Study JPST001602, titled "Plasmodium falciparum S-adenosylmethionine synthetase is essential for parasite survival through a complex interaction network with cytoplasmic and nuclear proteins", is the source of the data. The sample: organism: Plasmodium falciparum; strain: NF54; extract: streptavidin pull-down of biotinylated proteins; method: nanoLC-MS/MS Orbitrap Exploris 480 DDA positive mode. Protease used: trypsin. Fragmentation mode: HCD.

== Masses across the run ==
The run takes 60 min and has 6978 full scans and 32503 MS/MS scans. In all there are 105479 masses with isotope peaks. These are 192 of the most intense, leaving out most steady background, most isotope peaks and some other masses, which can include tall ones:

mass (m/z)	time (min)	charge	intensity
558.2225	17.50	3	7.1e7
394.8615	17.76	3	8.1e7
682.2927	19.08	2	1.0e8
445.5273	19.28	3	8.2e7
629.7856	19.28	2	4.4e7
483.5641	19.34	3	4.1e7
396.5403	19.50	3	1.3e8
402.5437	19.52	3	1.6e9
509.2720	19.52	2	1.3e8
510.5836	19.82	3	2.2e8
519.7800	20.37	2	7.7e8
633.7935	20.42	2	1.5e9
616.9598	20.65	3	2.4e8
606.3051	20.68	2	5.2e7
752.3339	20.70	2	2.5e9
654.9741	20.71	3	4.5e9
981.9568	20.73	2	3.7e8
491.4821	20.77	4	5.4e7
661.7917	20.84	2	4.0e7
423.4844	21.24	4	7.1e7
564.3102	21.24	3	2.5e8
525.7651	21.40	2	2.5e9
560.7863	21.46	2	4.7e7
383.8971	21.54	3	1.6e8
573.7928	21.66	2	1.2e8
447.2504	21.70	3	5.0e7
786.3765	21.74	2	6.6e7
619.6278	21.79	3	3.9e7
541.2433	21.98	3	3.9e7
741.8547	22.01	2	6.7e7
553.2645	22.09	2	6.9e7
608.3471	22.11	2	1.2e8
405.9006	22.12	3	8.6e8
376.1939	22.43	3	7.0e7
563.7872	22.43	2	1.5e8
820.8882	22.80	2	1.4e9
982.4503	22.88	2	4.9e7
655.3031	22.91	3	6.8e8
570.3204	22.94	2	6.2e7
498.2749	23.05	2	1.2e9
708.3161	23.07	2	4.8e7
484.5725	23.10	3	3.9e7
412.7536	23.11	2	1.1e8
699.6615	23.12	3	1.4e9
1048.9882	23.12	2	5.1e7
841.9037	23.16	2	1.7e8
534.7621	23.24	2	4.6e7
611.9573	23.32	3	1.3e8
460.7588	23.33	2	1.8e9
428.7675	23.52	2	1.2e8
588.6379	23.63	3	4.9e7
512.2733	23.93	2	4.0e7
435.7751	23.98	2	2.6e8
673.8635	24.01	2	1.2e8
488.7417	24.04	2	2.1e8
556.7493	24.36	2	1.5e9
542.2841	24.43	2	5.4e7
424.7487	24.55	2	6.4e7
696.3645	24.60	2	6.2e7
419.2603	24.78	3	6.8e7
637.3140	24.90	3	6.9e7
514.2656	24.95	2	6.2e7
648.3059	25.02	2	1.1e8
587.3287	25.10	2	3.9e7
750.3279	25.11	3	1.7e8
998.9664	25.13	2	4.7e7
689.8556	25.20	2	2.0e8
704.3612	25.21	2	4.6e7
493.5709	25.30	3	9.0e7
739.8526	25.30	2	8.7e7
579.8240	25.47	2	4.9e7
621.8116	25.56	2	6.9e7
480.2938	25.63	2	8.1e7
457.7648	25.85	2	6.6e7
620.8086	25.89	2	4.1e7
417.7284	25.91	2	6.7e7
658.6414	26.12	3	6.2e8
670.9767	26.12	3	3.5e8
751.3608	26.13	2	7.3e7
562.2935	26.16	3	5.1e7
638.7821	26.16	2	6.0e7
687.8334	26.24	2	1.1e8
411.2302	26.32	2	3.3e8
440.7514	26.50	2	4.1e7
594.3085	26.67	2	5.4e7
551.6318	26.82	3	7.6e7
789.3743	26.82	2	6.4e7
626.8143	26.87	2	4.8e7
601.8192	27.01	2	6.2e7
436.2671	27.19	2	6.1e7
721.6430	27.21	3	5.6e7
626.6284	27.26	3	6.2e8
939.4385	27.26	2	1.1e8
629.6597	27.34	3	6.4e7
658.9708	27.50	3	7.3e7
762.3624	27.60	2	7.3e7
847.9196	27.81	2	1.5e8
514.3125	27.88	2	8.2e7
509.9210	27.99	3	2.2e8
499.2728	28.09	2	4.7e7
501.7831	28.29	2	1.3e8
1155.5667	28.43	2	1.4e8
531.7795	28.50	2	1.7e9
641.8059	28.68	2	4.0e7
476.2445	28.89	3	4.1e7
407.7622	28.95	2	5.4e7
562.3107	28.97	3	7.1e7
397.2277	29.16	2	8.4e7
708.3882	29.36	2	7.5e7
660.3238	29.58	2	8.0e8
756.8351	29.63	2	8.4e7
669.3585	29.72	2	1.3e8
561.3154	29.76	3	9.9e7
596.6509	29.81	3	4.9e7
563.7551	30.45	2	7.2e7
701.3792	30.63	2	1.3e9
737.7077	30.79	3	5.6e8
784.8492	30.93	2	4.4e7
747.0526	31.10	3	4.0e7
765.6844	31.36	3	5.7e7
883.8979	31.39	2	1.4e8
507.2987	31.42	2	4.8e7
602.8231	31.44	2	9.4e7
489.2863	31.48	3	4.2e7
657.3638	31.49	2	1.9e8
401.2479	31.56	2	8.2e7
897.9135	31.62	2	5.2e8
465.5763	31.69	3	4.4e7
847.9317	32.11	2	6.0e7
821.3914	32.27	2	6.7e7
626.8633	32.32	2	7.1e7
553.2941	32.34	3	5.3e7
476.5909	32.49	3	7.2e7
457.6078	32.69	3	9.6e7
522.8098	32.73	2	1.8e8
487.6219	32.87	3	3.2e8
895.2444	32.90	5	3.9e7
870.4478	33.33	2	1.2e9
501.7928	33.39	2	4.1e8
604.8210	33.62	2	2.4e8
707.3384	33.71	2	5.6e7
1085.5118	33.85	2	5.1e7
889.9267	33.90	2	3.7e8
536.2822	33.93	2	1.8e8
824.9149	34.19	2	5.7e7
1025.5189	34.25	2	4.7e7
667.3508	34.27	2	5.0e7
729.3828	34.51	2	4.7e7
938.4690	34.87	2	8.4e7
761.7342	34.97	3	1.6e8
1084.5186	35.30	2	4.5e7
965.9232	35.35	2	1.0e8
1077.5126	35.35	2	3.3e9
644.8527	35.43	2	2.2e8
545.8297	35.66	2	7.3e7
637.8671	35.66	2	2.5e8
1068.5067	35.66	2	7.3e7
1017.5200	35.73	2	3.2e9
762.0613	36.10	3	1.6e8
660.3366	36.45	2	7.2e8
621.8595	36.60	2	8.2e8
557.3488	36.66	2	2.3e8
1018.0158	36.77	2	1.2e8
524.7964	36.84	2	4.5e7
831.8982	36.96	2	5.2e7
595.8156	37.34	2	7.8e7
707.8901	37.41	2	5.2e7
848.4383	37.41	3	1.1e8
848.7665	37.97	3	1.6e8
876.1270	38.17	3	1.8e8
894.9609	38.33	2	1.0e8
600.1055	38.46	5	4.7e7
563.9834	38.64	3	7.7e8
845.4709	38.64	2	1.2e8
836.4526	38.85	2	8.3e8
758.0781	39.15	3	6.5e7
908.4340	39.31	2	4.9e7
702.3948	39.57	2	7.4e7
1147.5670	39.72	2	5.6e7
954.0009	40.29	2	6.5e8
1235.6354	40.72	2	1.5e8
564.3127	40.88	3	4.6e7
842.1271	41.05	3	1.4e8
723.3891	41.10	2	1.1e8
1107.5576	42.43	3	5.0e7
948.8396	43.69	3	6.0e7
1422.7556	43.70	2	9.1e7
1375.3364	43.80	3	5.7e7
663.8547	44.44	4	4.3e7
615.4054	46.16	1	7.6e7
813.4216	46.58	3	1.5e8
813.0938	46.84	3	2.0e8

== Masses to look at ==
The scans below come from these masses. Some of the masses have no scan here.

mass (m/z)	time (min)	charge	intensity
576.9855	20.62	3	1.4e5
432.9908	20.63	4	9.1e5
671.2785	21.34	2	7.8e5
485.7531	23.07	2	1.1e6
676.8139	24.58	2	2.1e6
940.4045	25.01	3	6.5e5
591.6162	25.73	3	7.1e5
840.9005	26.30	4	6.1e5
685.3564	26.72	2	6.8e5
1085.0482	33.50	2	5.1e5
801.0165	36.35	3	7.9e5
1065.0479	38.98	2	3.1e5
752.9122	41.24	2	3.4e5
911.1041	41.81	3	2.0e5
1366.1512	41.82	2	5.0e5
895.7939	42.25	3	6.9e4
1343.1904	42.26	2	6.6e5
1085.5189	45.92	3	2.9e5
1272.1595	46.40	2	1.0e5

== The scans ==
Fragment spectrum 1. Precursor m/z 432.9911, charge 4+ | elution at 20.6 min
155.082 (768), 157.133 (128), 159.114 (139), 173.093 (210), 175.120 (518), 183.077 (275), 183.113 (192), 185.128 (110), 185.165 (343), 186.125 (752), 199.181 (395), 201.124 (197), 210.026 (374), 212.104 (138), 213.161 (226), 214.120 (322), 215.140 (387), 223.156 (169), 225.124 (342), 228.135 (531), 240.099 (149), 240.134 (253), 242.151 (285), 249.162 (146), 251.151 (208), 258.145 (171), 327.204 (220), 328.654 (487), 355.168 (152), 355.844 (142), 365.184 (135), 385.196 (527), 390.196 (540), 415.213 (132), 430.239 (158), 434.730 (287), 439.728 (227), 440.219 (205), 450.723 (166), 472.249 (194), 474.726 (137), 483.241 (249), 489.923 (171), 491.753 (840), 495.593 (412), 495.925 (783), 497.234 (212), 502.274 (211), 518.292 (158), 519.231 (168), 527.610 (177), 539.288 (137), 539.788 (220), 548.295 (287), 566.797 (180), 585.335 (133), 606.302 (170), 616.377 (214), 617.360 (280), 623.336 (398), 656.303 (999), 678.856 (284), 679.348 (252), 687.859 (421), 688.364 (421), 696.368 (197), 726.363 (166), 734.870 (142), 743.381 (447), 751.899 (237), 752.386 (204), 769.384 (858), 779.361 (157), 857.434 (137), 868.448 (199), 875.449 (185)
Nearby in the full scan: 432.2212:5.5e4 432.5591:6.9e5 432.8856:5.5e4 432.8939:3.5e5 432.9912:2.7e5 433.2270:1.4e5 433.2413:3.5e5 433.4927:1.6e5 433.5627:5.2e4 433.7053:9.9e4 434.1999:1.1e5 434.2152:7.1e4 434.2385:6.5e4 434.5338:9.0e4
Interpreted peaks: [(199.181, "a2"), (258.145, "y2-H2O"), (390.196, "y3"), (502.274, "y8++"), (518.292, "y4"), (539.288, "y13+++"), (566.797, "y9++"), (617.360, "y5"), (623.336, "y10++"), (678.856, "y11-H2O++"), (679.348, "y11-NH3++"), (687.859, "y11++"), (688.364, "y11++ iso1"), (857.434, "y7-H2O"), (875.449, "y7")]
Leading candidate: ILQELEKEEVKNEK
Reliability: firm, 99%
Runners-up: none

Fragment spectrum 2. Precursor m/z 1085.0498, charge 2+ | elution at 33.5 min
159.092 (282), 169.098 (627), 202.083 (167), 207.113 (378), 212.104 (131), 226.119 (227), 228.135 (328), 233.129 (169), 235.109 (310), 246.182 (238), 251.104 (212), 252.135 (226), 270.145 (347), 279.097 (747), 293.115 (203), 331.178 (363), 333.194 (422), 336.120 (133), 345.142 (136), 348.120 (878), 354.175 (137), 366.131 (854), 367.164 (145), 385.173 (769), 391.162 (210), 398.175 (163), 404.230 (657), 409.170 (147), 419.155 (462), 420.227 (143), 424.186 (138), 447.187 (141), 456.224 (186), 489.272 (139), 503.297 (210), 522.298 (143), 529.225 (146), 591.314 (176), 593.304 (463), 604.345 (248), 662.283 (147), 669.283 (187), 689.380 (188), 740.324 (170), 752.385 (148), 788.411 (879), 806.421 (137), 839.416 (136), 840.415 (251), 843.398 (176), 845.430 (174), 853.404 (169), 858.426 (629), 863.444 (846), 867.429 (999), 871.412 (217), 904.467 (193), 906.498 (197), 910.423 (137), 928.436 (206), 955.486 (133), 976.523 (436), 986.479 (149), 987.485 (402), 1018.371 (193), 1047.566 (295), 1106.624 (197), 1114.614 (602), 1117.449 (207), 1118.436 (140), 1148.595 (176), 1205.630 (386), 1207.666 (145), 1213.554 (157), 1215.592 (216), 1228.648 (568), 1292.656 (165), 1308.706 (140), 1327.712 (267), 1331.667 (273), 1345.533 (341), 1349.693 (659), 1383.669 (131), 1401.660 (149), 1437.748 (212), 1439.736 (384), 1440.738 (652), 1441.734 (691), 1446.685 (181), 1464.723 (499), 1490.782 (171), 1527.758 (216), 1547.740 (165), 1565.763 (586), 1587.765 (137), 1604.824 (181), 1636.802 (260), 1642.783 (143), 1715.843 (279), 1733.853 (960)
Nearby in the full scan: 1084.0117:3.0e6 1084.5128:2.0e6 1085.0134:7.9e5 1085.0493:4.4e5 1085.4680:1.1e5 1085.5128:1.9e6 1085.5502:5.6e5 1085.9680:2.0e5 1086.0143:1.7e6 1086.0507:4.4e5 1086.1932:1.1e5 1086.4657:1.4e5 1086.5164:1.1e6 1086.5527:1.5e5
Interpreted peaks: [(246.182, "y2"), (251.104, "b2"), (489.272, "y4"), (662.283, "b6-NH3"), (689.380, "y6"), (904.467, "y8"), (1114.614, "y10"), (1228.648, "y11"), (1327.712, "y12"), (1490.782, "y13"), (1604.824, "y14")]
Leading candidate: YSSNLNYVNPLSQSINEVK
Reliability: good, 90%
Runners-up: none

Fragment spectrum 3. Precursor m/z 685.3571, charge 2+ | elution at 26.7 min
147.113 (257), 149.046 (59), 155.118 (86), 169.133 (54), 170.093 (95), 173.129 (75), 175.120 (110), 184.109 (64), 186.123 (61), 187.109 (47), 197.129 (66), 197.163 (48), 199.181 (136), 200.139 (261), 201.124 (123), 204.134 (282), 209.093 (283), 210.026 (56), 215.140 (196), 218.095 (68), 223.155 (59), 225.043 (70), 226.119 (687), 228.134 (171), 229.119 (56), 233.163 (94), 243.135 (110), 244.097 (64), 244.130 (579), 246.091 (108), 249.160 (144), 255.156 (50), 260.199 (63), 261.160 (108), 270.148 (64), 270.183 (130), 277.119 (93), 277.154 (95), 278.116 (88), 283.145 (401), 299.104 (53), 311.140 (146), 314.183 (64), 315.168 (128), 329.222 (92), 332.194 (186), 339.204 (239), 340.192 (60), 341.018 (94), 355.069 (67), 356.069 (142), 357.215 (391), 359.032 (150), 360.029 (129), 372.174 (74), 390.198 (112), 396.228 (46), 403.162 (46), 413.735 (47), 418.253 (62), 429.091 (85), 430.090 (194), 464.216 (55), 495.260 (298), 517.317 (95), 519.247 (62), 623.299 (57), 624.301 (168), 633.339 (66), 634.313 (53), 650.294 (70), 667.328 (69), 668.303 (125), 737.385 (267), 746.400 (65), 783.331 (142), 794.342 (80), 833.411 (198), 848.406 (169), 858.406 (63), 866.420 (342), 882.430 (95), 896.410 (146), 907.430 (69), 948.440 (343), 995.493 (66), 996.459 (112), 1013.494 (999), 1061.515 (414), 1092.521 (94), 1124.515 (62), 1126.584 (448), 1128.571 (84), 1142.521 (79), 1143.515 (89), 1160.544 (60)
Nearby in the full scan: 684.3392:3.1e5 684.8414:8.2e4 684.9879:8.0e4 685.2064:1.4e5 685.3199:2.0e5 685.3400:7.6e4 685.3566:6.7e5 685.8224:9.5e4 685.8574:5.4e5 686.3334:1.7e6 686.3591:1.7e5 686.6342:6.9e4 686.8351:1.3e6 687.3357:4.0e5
Interpreted peaks: [(147.113, "y1"), (186.123, "y2-H2O"), (187.109, "y2-NH3"), (204.134, "y2"), (215.140, "internal EL-CO"), (226.119, "b2-H2O"), (233.163, "internal IF-CO"), (243.135, "internal EL"), (244.130, "b2"), (261.160, "internal IF"), (277.119, "internal FE"), (314.183, "y3-H2O"), (315.168, "y3-NH3"), (329.222, "a3"), (332.194, "y3"), (339.204, "b3-H2O"), (340.192, "b3-NH3"), (357.215, "b3"), (372.174, "internal ELE"), (495.260, "y4"), (519.247, "internal FELE"), (624.301, "y5"), (737.385, "y6"), (746.400, "b6"), (848.406, "y7-H2O"), (866.420, "y7"), (995.493, "y8-H2O"), (996.459, "y8-NH3"), (1013.494, "y8"), (1126.584, "y9")]
Leading candidate: DKIFELEYQGK
Reliability: firm, 99%
Runners-up: none

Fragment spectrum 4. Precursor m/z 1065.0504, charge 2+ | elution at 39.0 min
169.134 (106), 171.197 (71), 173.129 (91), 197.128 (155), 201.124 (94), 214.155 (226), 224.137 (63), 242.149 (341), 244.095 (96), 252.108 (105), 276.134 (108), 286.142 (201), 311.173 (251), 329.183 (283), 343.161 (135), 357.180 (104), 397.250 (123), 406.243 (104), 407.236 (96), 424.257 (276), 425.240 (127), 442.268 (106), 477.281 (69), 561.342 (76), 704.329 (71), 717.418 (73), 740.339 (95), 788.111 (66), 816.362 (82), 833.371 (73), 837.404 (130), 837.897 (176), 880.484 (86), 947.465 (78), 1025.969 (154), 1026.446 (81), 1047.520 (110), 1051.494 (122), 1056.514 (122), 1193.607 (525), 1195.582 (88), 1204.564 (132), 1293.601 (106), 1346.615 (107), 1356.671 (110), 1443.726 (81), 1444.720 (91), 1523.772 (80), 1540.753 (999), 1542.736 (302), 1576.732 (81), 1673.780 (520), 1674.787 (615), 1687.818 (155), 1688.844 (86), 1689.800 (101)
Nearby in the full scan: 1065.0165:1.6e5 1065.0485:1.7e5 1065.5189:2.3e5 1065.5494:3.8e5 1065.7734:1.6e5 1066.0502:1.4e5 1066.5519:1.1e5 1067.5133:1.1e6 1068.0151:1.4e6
Interpreted peaks: [(173.129, "internal LS-CO"), (201.124, "internal LS"), (214.155, "a2"), (224.137, "b2-H2O"), (242.149, "b2"), (311.173, "b3-H2O"), (329.183, "b3"), (357.180, "internal NIE"), (424.257, "b4-H2O"), (425.240, "b4-NH3"), (442.268, "b4"), (704.329, "internal PSEYNI"), (717.418, "y6"), (880.484, "y7"), (1056.514, "prec-NH3++"), (1193.607, "y10"), (1356.671, "y11"), (1443.726, "y12"), (1444.720, "y12 iso1"), (1540.753, "y13"), (1687.818, "y14")]
Leading candidate: QLSLFPSYPSEYNIEITK
Reliability: firm, 99%
Runners-up: none

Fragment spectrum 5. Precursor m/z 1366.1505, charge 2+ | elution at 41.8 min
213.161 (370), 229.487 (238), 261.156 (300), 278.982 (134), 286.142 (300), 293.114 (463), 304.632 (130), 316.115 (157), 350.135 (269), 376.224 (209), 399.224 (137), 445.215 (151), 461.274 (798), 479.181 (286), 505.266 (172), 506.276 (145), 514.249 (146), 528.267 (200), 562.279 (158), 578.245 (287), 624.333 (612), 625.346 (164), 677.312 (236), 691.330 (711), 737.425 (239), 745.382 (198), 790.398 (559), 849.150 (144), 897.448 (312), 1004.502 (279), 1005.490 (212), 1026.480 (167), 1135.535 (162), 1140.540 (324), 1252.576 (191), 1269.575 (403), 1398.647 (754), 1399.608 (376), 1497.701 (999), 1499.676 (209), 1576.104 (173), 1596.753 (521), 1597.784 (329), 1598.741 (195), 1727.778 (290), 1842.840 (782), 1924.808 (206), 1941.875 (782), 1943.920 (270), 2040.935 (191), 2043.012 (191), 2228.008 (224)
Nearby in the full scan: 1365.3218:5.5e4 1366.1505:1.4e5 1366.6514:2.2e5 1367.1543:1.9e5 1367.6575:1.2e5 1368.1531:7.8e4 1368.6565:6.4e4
Interpreted peaks: [(213.161, "b2"), (261.156, "y2"), (286.142, "internal GEV"), (293.114, "internal YE"), (316.115, "internal EGE"), (350.135, "internal YEG"), (376.224, "b3"), (445.215, "internal VVDM"), (461.274, "y4"), (479.181, "internal YEGE"), (505.266, "b4"), (562.279, "b5"), (624.333, "y5"), (691.330, "b6"), (737.425, "y6"), (790.398, "b7"), (897.448, "y7"), (1004.502, "b9"), (1026.480, "y8"), (1135.535, "b10"), (1140.540, "y9"), (1252.576, "y10-NH3"), (1269.575, "y10"), (1398.647, "y11"), (1497.701, "y12"), (1596.753, "y13"), (1727.778, "y14"), (1842.840, "y15"), (1941.875, "y16"), (2040.935, "y17")]
Leading candidate: LVYEGEVVDMVVEENEC(cam)LYSLNK
Reliability: firm, 99%
Runners-up: none

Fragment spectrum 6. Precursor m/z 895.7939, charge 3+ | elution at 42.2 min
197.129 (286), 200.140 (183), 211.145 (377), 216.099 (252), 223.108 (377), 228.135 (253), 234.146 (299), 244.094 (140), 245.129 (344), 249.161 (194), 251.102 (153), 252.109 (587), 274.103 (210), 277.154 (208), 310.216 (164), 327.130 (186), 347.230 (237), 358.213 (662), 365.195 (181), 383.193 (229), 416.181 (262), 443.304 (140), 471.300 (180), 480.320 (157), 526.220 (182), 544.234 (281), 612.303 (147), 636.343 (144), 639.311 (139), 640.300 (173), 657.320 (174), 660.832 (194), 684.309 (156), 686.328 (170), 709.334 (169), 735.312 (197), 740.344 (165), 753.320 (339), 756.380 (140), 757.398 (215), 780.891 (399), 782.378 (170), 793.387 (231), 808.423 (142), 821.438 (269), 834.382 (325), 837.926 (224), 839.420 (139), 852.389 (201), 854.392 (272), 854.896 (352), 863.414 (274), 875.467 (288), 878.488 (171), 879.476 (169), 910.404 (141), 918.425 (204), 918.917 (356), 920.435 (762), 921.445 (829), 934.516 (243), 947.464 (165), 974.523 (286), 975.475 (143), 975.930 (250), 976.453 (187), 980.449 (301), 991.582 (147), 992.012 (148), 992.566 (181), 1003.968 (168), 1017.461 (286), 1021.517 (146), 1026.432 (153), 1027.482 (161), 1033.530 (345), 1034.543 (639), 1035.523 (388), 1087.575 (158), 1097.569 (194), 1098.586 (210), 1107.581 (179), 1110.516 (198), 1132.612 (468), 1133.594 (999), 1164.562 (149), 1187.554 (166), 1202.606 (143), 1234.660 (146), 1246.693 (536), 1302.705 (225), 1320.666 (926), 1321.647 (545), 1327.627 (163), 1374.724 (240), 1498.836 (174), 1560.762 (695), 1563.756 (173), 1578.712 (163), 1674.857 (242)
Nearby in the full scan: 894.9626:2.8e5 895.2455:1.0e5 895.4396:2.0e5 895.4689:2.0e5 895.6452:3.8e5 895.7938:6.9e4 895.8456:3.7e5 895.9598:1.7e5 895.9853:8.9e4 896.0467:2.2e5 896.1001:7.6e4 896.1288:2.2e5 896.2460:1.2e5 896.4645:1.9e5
Interpreted peaks: [(249.161, "a2"), (277.154, "b2"), (875.467, "y7"), (974.523, "y8"), (1187.554, "b9"), (1302.705, "y11"), (1498.836, "y13")]
Leading candidate: YLYNYNEVQPVSQLVVQIC(cam)DIK
Reliability: tentative, 60%
Runners-up: none
Probably co-isolated: TGDAAQIVIGAGINMAMR (2+, m/z 894.96): b3 274.103, b6 544.234, b7 657.320, y10 1033.530

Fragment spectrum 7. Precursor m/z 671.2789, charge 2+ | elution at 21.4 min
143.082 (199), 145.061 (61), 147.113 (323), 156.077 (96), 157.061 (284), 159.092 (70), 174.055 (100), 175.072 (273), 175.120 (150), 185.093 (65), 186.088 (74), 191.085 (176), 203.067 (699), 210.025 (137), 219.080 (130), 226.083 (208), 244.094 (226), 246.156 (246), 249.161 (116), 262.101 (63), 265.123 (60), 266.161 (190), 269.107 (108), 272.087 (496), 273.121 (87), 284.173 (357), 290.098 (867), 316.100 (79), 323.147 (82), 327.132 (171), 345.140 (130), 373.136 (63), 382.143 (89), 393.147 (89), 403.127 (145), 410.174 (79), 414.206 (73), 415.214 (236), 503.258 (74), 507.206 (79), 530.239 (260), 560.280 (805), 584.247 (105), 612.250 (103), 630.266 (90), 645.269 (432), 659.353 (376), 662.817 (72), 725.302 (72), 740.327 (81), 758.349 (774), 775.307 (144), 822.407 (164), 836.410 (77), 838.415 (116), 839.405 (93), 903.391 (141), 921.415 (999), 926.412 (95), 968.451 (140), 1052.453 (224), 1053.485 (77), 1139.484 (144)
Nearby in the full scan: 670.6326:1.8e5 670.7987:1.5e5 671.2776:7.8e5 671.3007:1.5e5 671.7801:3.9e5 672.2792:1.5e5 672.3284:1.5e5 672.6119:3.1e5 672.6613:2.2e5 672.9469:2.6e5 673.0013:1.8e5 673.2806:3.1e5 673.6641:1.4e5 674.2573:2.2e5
Interpreted peaks: [(147.113, "y1"), (175.072, "a2"), (191.085, "internal SM-CO"), (203.067, "b2"), (219.080, "internal SM"), (262.101, "a3"), (266.161, "y2-H2O"), (269.107, "internal MH"), (272.087, "b3-H2O"), (284.173, "y2"), (290.098, "b3"), (382.143, "internal SMY"), (403.127, "b4-H2O"), (415.214, "y3"), (507.206, "internal YLDD"), (530.239, "y4"), (645.269, "y5"), (758.349, "y6"), (921.415, "y7"), (1052.453, "y8"), (1139.484, "y9")]
Leading candidate: SDSMYLDDMHK
Reliability: firm, 99%
Runners-up: none

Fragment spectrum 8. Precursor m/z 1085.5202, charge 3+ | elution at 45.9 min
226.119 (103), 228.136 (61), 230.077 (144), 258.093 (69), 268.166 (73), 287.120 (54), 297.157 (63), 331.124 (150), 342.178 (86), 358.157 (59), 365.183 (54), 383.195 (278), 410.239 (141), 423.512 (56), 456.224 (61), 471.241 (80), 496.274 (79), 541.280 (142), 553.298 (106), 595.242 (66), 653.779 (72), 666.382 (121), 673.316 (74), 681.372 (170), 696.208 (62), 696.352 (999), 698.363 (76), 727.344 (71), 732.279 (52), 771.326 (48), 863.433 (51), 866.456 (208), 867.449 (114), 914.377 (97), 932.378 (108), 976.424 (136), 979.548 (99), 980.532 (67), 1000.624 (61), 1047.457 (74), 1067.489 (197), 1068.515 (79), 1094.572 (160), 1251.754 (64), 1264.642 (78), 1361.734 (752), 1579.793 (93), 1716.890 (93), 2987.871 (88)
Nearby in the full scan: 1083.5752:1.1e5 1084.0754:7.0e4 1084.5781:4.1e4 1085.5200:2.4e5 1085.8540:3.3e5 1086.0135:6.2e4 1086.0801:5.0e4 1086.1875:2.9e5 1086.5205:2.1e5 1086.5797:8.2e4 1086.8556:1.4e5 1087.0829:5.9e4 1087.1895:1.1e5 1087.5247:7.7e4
Interpreted peaks: [(226.119, "internal PQ"), (228.136, "internal NL"), (230.077, "b2"), (258.093, "internal PC(cam)"), (268.166, "internal PGI"), (287.120, "y2"), (331.124, "b3"), (358.157, "y3"), (383.195, "internal PGID"), (410.239, "internal PQLA"), (471.241, "y4"), (541.280, "internal PQLAM"), (553.298, "internal PGIDIG"), (681.372, "y13++"), (696.352, "y6"), (732.279, "b7"), (866.456, "y8"), (914.377, "b9-H2O"), (932.378, "b9"), (979.548, "y9"), (1094.572, "y10"), (1361.734, "y13"), (1579.793, "y15")]
Leading candidate: NDTPC(cam)GSTVGSMVAANLSMPGIDIGIPQLAMH
Reliability: good, 90%
Runners-up: none

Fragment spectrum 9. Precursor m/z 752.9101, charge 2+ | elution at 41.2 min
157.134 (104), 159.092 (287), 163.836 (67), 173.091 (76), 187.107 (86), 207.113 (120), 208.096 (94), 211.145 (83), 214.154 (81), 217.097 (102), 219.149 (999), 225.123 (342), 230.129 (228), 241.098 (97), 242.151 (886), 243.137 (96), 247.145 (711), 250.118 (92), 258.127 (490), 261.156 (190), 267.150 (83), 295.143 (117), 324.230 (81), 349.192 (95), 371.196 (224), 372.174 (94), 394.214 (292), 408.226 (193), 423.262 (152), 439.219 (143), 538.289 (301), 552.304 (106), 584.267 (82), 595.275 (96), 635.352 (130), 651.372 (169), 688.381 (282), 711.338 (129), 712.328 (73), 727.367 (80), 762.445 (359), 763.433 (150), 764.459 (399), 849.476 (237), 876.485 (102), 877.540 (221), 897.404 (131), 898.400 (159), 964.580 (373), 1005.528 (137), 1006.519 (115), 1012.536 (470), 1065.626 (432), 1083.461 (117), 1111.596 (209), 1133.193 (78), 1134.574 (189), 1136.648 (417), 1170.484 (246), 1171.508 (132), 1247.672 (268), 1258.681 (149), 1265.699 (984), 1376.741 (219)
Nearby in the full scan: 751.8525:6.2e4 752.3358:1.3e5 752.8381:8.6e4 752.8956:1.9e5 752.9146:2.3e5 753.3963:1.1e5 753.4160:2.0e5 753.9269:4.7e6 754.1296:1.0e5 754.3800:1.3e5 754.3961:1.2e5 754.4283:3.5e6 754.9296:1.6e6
Interpreted peaks: [(219.149, "a2"), (247.145, "b2"), (324.230, "internal PLL"), (394.214, "b3"), (439.219, "y3"), (552.304, "y4"), (762.445, "y6"), (849.476, "y7"), (1012.536, "y8"), (1111.596, "y9"), (1258.681, "y10")]
Leading candidate: VFFVYSPLLYEK
Reliability: firm, 99%
Runners-up: none

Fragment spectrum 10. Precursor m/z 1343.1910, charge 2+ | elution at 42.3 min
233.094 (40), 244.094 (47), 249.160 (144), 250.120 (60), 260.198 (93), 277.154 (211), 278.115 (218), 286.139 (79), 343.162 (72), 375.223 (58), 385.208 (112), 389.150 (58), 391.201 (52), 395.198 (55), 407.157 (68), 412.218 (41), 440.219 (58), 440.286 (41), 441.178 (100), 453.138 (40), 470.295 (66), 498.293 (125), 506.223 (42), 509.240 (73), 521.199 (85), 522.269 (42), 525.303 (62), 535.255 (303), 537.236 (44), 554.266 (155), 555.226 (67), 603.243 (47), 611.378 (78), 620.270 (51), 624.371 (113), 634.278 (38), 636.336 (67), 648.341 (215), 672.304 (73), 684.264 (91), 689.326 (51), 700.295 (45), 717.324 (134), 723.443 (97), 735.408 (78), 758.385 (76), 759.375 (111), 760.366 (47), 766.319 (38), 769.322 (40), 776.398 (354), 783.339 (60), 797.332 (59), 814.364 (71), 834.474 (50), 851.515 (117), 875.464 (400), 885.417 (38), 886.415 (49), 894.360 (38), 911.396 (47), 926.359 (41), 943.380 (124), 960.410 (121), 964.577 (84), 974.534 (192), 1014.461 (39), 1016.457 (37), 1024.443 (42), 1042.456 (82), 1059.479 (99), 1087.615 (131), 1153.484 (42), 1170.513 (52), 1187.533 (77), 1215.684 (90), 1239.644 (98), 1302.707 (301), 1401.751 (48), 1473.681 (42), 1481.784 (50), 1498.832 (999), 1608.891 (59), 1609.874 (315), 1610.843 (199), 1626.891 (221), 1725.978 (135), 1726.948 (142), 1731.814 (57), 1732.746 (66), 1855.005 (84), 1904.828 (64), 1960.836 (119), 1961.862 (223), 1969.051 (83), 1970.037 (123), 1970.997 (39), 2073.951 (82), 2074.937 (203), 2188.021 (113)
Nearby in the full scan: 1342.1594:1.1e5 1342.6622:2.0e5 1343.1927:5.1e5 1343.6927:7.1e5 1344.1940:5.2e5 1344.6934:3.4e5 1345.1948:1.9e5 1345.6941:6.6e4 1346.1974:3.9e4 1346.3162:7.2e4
Interpreted peaks: [(244.094, "internal NE"), (249.160, "a2"), (250.120, "internal YN-CO"), (260.198, "y2"), (277.154, "b2"), (278.115, "internal YN"), (343.162, "internal NEV"), (375.223, "y3"), (389.150, "internal IC(cam)D"), (407.157, "internal YNE"), (412.218, "a3"), (440.219, "b3"), (440.286, "internal QLVV"), (441.178, "internal YNY"), (506.223, "internal YNEV"), (521.199, "internal NYNE"), (525.303, "internal PVSQL"), (535.255, "y4"), (537.236, "b4-NH3"), (554.266, "b4"), (624.371, "internal PVSQLV"), (648.341, "y5"), (689.326, "a5"), (700.295, "b5-NH3"), (717.324, "b5"), (758.385, "y6-H2O"), (759.375, "y6-NH3"), (776.398, "y6"), (875.464, "y7"), (943.380, "b7-NH3"), (960.410, "b7"), (974.534, "y8"), (1042.456, "b8-NH3"), (1059.479, "b8"), (1087.615, "y9"), (1170.513, "b9-NH3"), (1187.533, "b9"), (1215.684, "y10"), (1302.707, "y11"), (1481.784, "y13-NH3"), (1498.832, "y13"), (1608.891, "y14-H2O"), (1609.874, "y14-NH3"), (1626.891, "y14"), (1725.978, "y15"), (1855.005, "y16"), (1969.051, "y17")]
Leading candidate: YLYNYNEVQPVSQLVVQIC(cam)DIK
Reliability: firm, 99%
Runners-up: none

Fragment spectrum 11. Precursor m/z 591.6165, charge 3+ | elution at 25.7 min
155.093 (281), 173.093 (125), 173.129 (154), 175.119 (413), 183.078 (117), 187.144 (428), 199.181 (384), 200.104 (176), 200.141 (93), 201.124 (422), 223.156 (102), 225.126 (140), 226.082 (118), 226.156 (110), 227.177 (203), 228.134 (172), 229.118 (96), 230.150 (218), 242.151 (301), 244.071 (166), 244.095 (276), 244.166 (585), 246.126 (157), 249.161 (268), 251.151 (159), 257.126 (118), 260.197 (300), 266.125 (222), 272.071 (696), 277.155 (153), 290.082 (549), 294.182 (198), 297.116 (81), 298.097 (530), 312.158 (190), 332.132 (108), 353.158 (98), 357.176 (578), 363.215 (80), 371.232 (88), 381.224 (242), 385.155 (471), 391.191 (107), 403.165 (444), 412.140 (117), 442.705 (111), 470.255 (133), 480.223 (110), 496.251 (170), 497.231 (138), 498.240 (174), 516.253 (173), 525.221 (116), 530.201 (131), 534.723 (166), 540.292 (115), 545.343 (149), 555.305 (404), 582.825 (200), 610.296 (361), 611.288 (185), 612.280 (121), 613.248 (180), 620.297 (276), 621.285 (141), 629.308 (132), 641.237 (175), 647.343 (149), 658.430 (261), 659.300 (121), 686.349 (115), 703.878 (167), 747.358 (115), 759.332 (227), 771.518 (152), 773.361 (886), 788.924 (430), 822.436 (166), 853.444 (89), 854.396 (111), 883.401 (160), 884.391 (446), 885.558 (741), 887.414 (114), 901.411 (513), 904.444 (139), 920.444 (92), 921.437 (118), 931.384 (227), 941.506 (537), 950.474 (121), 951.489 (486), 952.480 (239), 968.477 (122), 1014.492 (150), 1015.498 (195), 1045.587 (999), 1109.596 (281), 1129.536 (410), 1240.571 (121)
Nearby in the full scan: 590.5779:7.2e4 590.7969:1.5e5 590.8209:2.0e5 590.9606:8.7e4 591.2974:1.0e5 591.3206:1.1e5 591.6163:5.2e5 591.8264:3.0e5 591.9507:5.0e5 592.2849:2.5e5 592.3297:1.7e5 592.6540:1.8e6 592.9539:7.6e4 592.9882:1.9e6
Interpreted peaks: [(226.156, "y2-H2O"), (244.166, "y2"), (272.071, "b2-H2O"), (290.082, "b2"), (357.176, "internal IQD"), (363.215, "y3-H2O"), (381.224, "y3"), (385.155, "b3-H2O"), (403.165, "b3"), (442.705, "y7-NH3++"), (496.251, "y4"), (498.240, "b4-H2O"), (516.253, "b4"), (530.201, "internal YNDH"), (610.296, "y5"), (620.297, "y10-H2O++"), (629.308, "y10++"), (759.332, "b6"), (773.361, "y6"), (854.396, "b7-H2O"), (883.401, "y7-H2O"), (884.391, "y7-NH3"), (901.411, "y7"), (1014.492, "y8"), (1129.536, "y9"), (1240.571, "y10-NH3")]
Leading candidate: EC(cam)IIQDIQYNDHPK
Reliability: firm, 99%
Runners-up: none
Probably co-isolated: HC(cam)NLLLTGVR (2+, m/z 591.83): y1 175.119, b2 298.097, b3 412.140, y5 545.343, y6 658.430, y8 885.558, y9 1045.587

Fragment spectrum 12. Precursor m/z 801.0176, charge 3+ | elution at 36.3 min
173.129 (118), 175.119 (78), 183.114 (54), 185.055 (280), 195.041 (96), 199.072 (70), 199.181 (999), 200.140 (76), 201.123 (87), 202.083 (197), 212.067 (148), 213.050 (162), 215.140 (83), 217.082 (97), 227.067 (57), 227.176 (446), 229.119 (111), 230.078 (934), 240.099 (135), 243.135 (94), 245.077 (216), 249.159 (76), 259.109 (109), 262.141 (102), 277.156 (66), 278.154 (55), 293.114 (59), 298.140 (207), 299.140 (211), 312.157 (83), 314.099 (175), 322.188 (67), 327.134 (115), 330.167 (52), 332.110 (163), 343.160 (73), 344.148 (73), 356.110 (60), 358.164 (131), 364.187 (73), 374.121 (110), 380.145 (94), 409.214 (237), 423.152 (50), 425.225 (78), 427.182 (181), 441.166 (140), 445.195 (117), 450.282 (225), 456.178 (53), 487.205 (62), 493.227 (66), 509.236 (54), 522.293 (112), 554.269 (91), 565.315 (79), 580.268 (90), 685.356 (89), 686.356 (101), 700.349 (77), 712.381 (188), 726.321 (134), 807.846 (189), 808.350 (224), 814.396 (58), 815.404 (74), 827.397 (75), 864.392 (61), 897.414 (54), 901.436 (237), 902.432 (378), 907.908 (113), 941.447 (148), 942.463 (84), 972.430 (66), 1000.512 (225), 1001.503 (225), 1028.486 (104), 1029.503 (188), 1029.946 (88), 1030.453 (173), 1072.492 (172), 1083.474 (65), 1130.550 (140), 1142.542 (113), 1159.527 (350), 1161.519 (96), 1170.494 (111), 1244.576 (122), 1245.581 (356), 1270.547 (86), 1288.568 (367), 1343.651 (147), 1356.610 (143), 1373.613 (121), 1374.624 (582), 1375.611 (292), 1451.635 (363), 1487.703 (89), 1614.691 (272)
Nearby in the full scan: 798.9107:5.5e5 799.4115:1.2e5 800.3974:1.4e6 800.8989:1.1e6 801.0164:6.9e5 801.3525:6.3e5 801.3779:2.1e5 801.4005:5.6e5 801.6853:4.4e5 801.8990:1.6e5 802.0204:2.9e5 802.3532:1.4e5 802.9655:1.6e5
Interpreted peaks: [(175.119, "y1"), (202.083, "a2"), (212.067, "b2-H2O"), (213.050, "b2-NH3"), (230.078, "b2"), (312.157, "internal ESI-H2O"), (314.099, "internal DES-H2O"), (322.188, "y2"), (330.167, "internal ESI"), (332.110, "internal DES"), (343.160, "b3"), (358.164, "internal LDE"), (364.187, "internal SIY"), (380.145, "internal YES"), (441.166, "b4-NH3"), (445.195, "internal LDES"), (450.282, "y3"), (456.178, "internal YYE"), (493.227, "internal ESIY"), (565.315, "y4"), (580.268, "y9++"), (712.381, "y5"), (726.321, "y11++"), (807.846, "y12++"), (808.350, "y12++ iso1"), (827.397, "y6"), (864.392, "y13++"), (907.908, "y14++"), (941.447, "y7"), (972.430, "y15++"), (1029.946, "y16++"), (1030.453, "y16++ iso1"), (1072.492, "y8"), (1159.527, "y9"), (1270.547, "y10-H2O"), (1288.568, "y10"), (1451.635, "y11"), (1614.691, "y12")]
Leading candidate: DNLDESIYYESMNDFDKFR
Reliability: firm, 99%
Runners-up: none
Probably co-isolated: LLEDEVSEYIFDK (2+, m/z 800.40): b2 227.176, y2 262.141, y4 522.293, y5 685.356, y6 814.396, y7 901.436, y10 1244.576, y11 1373.613

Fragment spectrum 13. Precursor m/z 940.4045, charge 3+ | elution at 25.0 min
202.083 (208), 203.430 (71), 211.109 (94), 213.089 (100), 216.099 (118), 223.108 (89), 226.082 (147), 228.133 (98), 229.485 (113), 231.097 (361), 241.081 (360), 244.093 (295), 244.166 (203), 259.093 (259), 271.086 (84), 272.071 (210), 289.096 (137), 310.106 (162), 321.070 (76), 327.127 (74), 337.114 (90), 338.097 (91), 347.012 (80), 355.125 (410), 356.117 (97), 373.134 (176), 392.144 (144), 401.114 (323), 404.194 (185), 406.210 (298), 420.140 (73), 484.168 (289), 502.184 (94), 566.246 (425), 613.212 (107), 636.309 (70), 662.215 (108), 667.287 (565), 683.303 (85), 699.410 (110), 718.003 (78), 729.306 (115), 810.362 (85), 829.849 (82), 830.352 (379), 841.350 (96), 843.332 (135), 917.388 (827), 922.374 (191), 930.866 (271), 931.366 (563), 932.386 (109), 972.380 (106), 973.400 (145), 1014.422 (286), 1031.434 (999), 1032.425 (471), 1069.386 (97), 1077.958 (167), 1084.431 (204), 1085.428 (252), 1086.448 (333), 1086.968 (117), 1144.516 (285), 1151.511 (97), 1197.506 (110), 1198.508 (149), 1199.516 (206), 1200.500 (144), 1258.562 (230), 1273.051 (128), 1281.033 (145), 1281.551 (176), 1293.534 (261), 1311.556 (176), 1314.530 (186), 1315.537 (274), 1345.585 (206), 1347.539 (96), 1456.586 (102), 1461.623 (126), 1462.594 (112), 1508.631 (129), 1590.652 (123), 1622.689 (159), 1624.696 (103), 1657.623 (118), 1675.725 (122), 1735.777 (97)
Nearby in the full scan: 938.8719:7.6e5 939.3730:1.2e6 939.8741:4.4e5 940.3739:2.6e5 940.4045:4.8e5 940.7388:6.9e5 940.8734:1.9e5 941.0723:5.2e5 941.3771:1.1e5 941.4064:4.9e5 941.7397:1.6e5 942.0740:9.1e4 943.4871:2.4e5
Interpreted peaks: [(202.083, "internal SN"), (216.099, "internal EN-CO"), (226.082, "internal EN-H2O"), (228.133, "internal LN"), (231.097, "a2"), (241.081, "b2-H2O"), (244.093, "internal EN"), (259.093, "b2"), (321.070, "internal C(cam)C(cam)"), (355.125, "b3-H2O"), (373.134, "b3"), (406.210, "y3"), (420.140, "internal C(cam)C(cam)V"), (484.168, "b4-H2O"), (502.184, "b4"), (566.246, "y4"), (613.212, "b5-H2O"), (667.287, "y5"), (729.306, "b12-NH3++"), (830.352, "y6"), (917.388, "y7"), (1031.434, "y8"), (1084.431, "b9"), (1085.428, "b9 iso1"), (1144.516, "y9"), (1197.506, "b10"), (1198.508, "b20-H2O++"), (1258.562, "y10"), (1281.033, "y21++"), (1293.534, "b11-H2O"), (1311.556, "b11"), (1345.585, "y11"), (1456.586, "b12-H2O"), (1508.631, "y12"), (1622.689, "y13"), (1735.777, "y14")]
Leading candidate: EENEEQTSHLNYSNLNSYTC(cam)C(cam)VK
Reliability: firm, 99%
Runners-up: none

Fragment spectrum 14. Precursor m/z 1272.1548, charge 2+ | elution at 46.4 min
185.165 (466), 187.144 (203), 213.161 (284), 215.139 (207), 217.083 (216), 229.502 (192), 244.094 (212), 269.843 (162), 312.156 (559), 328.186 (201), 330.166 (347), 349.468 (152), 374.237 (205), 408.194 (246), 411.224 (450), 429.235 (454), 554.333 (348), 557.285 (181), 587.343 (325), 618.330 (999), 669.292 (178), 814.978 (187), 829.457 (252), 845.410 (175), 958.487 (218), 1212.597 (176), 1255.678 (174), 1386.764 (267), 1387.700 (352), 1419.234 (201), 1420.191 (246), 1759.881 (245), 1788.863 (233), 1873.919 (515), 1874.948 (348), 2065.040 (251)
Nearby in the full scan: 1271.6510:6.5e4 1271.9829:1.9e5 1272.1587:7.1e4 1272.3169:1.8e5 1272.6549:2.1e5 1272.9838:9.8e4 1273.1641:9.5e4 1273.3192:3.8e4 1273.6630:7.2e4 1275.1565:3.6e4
Interpreted peaks: [(187.144, "a2"), (215.139, "b2"), (374.237, "y3"), (411.224, "b4-NH3"), (429.235, "internal DTVL"), (557.285, "b5"), (587.343, "y5"), (829.457, "y7"), (1386.764, "y12"), (1759.881, "y15"), (1873.919, "y16")]
Leading candidate: LTVNEINC(cam)NVDTVLEEINVNLK
Reliability: good, 90%
Runners-up: none

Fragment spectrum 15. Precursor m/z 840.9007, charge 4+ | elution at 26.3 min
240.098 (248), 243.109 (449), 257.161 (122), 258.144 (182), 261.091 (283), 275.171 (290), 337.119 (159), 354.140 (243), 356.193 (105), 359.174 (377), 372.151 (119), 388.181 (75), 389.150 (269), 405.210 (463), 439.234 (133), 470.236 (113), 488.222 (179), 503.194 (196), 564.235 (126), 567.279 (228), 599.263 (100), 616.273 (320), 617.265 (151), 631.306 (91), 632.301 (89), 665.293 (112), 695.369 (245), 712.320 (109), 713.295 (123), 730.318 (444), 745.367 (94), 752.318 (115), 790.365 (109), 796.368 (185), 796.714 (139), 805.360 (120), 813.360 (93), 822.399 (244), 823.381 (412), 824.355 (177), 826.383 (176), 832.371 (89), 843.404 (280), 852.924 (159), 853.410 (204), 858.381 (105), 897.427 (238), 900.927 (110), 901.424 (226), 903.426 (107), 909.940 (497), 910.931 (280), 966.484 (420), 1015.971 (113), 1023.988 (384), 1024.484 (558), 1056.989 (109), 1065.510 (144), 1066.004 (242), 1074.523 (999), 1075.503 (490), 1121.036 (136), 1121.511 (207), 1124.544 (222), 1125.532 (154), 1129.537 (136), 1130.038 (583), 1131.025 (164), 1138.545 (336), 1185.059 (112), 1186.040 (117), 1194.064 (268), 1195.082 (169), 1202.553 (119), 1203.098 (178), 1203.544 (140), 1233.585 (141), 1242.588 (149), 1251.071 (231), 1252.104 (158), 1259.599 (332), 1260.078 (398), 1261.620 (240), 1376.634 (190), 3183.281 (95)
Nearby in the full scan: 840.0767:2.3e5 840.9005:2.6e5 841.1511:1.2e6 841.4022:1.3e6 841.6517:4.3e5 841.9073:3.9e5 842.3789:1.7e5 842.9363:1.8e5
Interpreted peaks: [(243.109, "internal QN"), (257.161, "y2-H2O"), (258.144, "y2-NH3"), (261.091, "internal ME"), (275.171, "y2"), (354.140, "internal EQN-H2O"), (356.193, "internal QNI"), (359.174, "b3"), (372.151, "internal EQN"), (389.150, "internal MEQ"), (470.236, "internal QNIN"), (488.222, "b4"), (503.194, "internal MEQN"), (567.279, "y4"), (616.273, "b5"), (631.306, "y10++"), (695.369, "y5"), (712.320, "b6-H2O"), (713.295, "b6-NH3"), (730.318, "b6"), (745.367, "y12++"), (826.383, "b7-NH3"), (843.404, "b7"), (852.924, "y14++"), (897.427, "y7"), (900.927, "y15-H2O++"), (901.424, "y15-NH3++"), (909.940, "y15++"), (966.484, "y16++"), (1023.988, "y17++"), (1024.484, "y17++ iso1"), (1065.510, "y18-H2O++"), (1066.004, "y18-NH3++"), (1074.523, "y18++"), (1124.544, "y9"), (1129.537, "y19-H2O++"), (1130.038, "y19-NH3++"), (1138.545, "y19++"), (1194.064, "y20-NH3++"), (1202.553, "y20++"), (1251.071, "y21-NH3++"), (1259.599, "y21++"), (1261.620, "y10"), (1376.634, "y11")]
Leading candidate: NIMEQNINQQTDINSQLDHNISDKYEQK
Reliability: firm, 99%
Runners-up: none

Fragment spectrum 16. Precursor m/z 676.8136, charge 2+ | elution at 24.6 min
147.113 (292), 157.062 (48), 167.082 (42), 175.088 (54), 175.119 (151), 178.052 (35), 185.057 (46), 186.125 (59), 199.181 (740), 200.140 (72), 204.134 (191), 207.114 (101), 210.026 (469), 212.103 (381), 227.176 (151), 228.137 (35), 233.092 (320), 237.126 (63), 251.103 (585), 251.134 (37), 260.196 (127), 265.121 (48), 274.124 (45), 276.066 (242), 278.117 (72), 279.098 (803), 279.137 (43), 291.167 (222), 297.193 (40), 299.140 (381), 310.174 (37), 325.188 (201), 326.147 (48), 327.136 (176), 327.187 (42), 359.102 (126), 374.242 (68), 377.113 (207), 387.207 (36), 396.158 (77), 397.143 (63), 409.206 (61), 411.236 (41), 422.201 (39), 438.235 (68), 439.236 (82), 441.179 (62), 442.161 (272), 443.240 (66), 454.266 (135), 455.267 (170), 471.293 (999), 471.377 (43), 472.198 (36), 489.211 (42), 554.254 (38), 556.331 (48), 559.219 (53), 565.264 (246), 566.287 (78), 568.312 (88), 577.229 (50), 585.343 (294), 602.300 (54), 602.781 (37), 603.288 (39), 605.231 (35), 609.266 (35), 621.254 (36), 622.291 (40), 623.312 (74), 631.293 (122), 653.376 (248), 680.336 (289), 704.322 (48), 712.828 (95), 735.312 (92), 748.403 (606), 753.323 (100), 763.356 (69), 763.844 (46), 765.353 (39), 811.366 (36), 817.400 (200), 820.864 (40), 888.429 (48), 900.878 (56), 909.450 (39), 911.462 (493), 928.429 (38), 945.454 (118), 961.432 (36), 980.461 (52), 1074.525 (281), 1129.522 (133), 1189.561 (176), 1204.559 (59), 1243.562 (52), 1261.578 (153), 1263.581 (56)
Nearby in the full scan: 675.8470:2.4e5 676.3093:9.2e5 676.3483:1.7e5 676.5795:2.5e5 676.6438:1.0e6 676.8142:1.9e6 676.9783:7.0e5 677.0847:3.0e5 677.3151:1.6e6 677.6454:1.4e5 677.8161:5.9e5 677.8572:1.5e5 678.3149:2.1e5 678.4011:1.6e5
Interpreted peaks: [(147.113, "y1"), (251.103, "a2"), (260.196, "y2"), (279.098, "b2"), (325.188, "internal PNI"), (326.147, "internal NPN"), (374.242, "y3"), (441.179, "internal YYN"), (442.161, "b3"), (454.266, "y4-NH3"), (471.293, "y4"), (489.211, "internal YNPN"), (568.312, "y5-NH3"), (577.229, "a4"), (585.343, "y5"), (605.231, "b4"), (748.403, "y6"), (911.462, "y7"), (1074.525, "y8"), (1189.561, "y9")]
Leading candidate: YDYYYNPNIK
Reliability: firm, 99%
Runners-up: none

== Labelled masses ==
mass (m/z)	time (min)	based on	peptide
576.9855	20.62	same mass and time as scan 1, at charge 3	ILQELEKEEVKNEK
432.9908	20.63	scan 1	ILQELEKEEVKNEK
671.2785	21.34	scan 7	SDSMYLDDMHK
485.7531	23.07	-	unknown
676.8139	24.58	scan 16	YDYYYNPNIK
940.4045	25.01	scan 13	EENEEQTSHLNYSNLNSYTC(cam)C(cam)VK
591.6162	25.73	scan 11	EC(cam)IIQDIQYNDHPK
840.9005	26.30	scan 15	NIMEQNINQQTDINSQLDHNISDKYEQK
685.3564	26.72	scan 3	DKIFELEYQGK
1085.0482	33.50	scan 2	YSSNLNYVNPLSQSINEVK
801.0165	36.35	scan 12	DNLDESIYYESMNDFDKFR
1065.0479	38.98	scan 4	QLSLFPSYPSEYNIEITK
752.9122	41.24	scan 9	VFFVYSPLLYEK
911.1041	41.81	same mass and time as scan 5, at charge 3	LVYEGEVVDMVVEENEC(cam)LYSLNK
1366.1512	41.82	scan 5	LVYEGEVVDMVVEENEC(cam)LYSLNK
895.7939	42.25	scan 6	YLYNYNEVQPVSQLVVQIC(cam)DIK (uncertain)
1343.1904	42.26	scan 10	YLYNYNEVQPVSQLVVQIC(cam)DIK
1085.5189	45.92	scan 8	NDTPC(cam)GSTVGSMVAANLSMPGIDIGIPQLAMH
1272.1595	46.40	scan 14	LTVNEINC(cam)NVDTVLEEINVNLK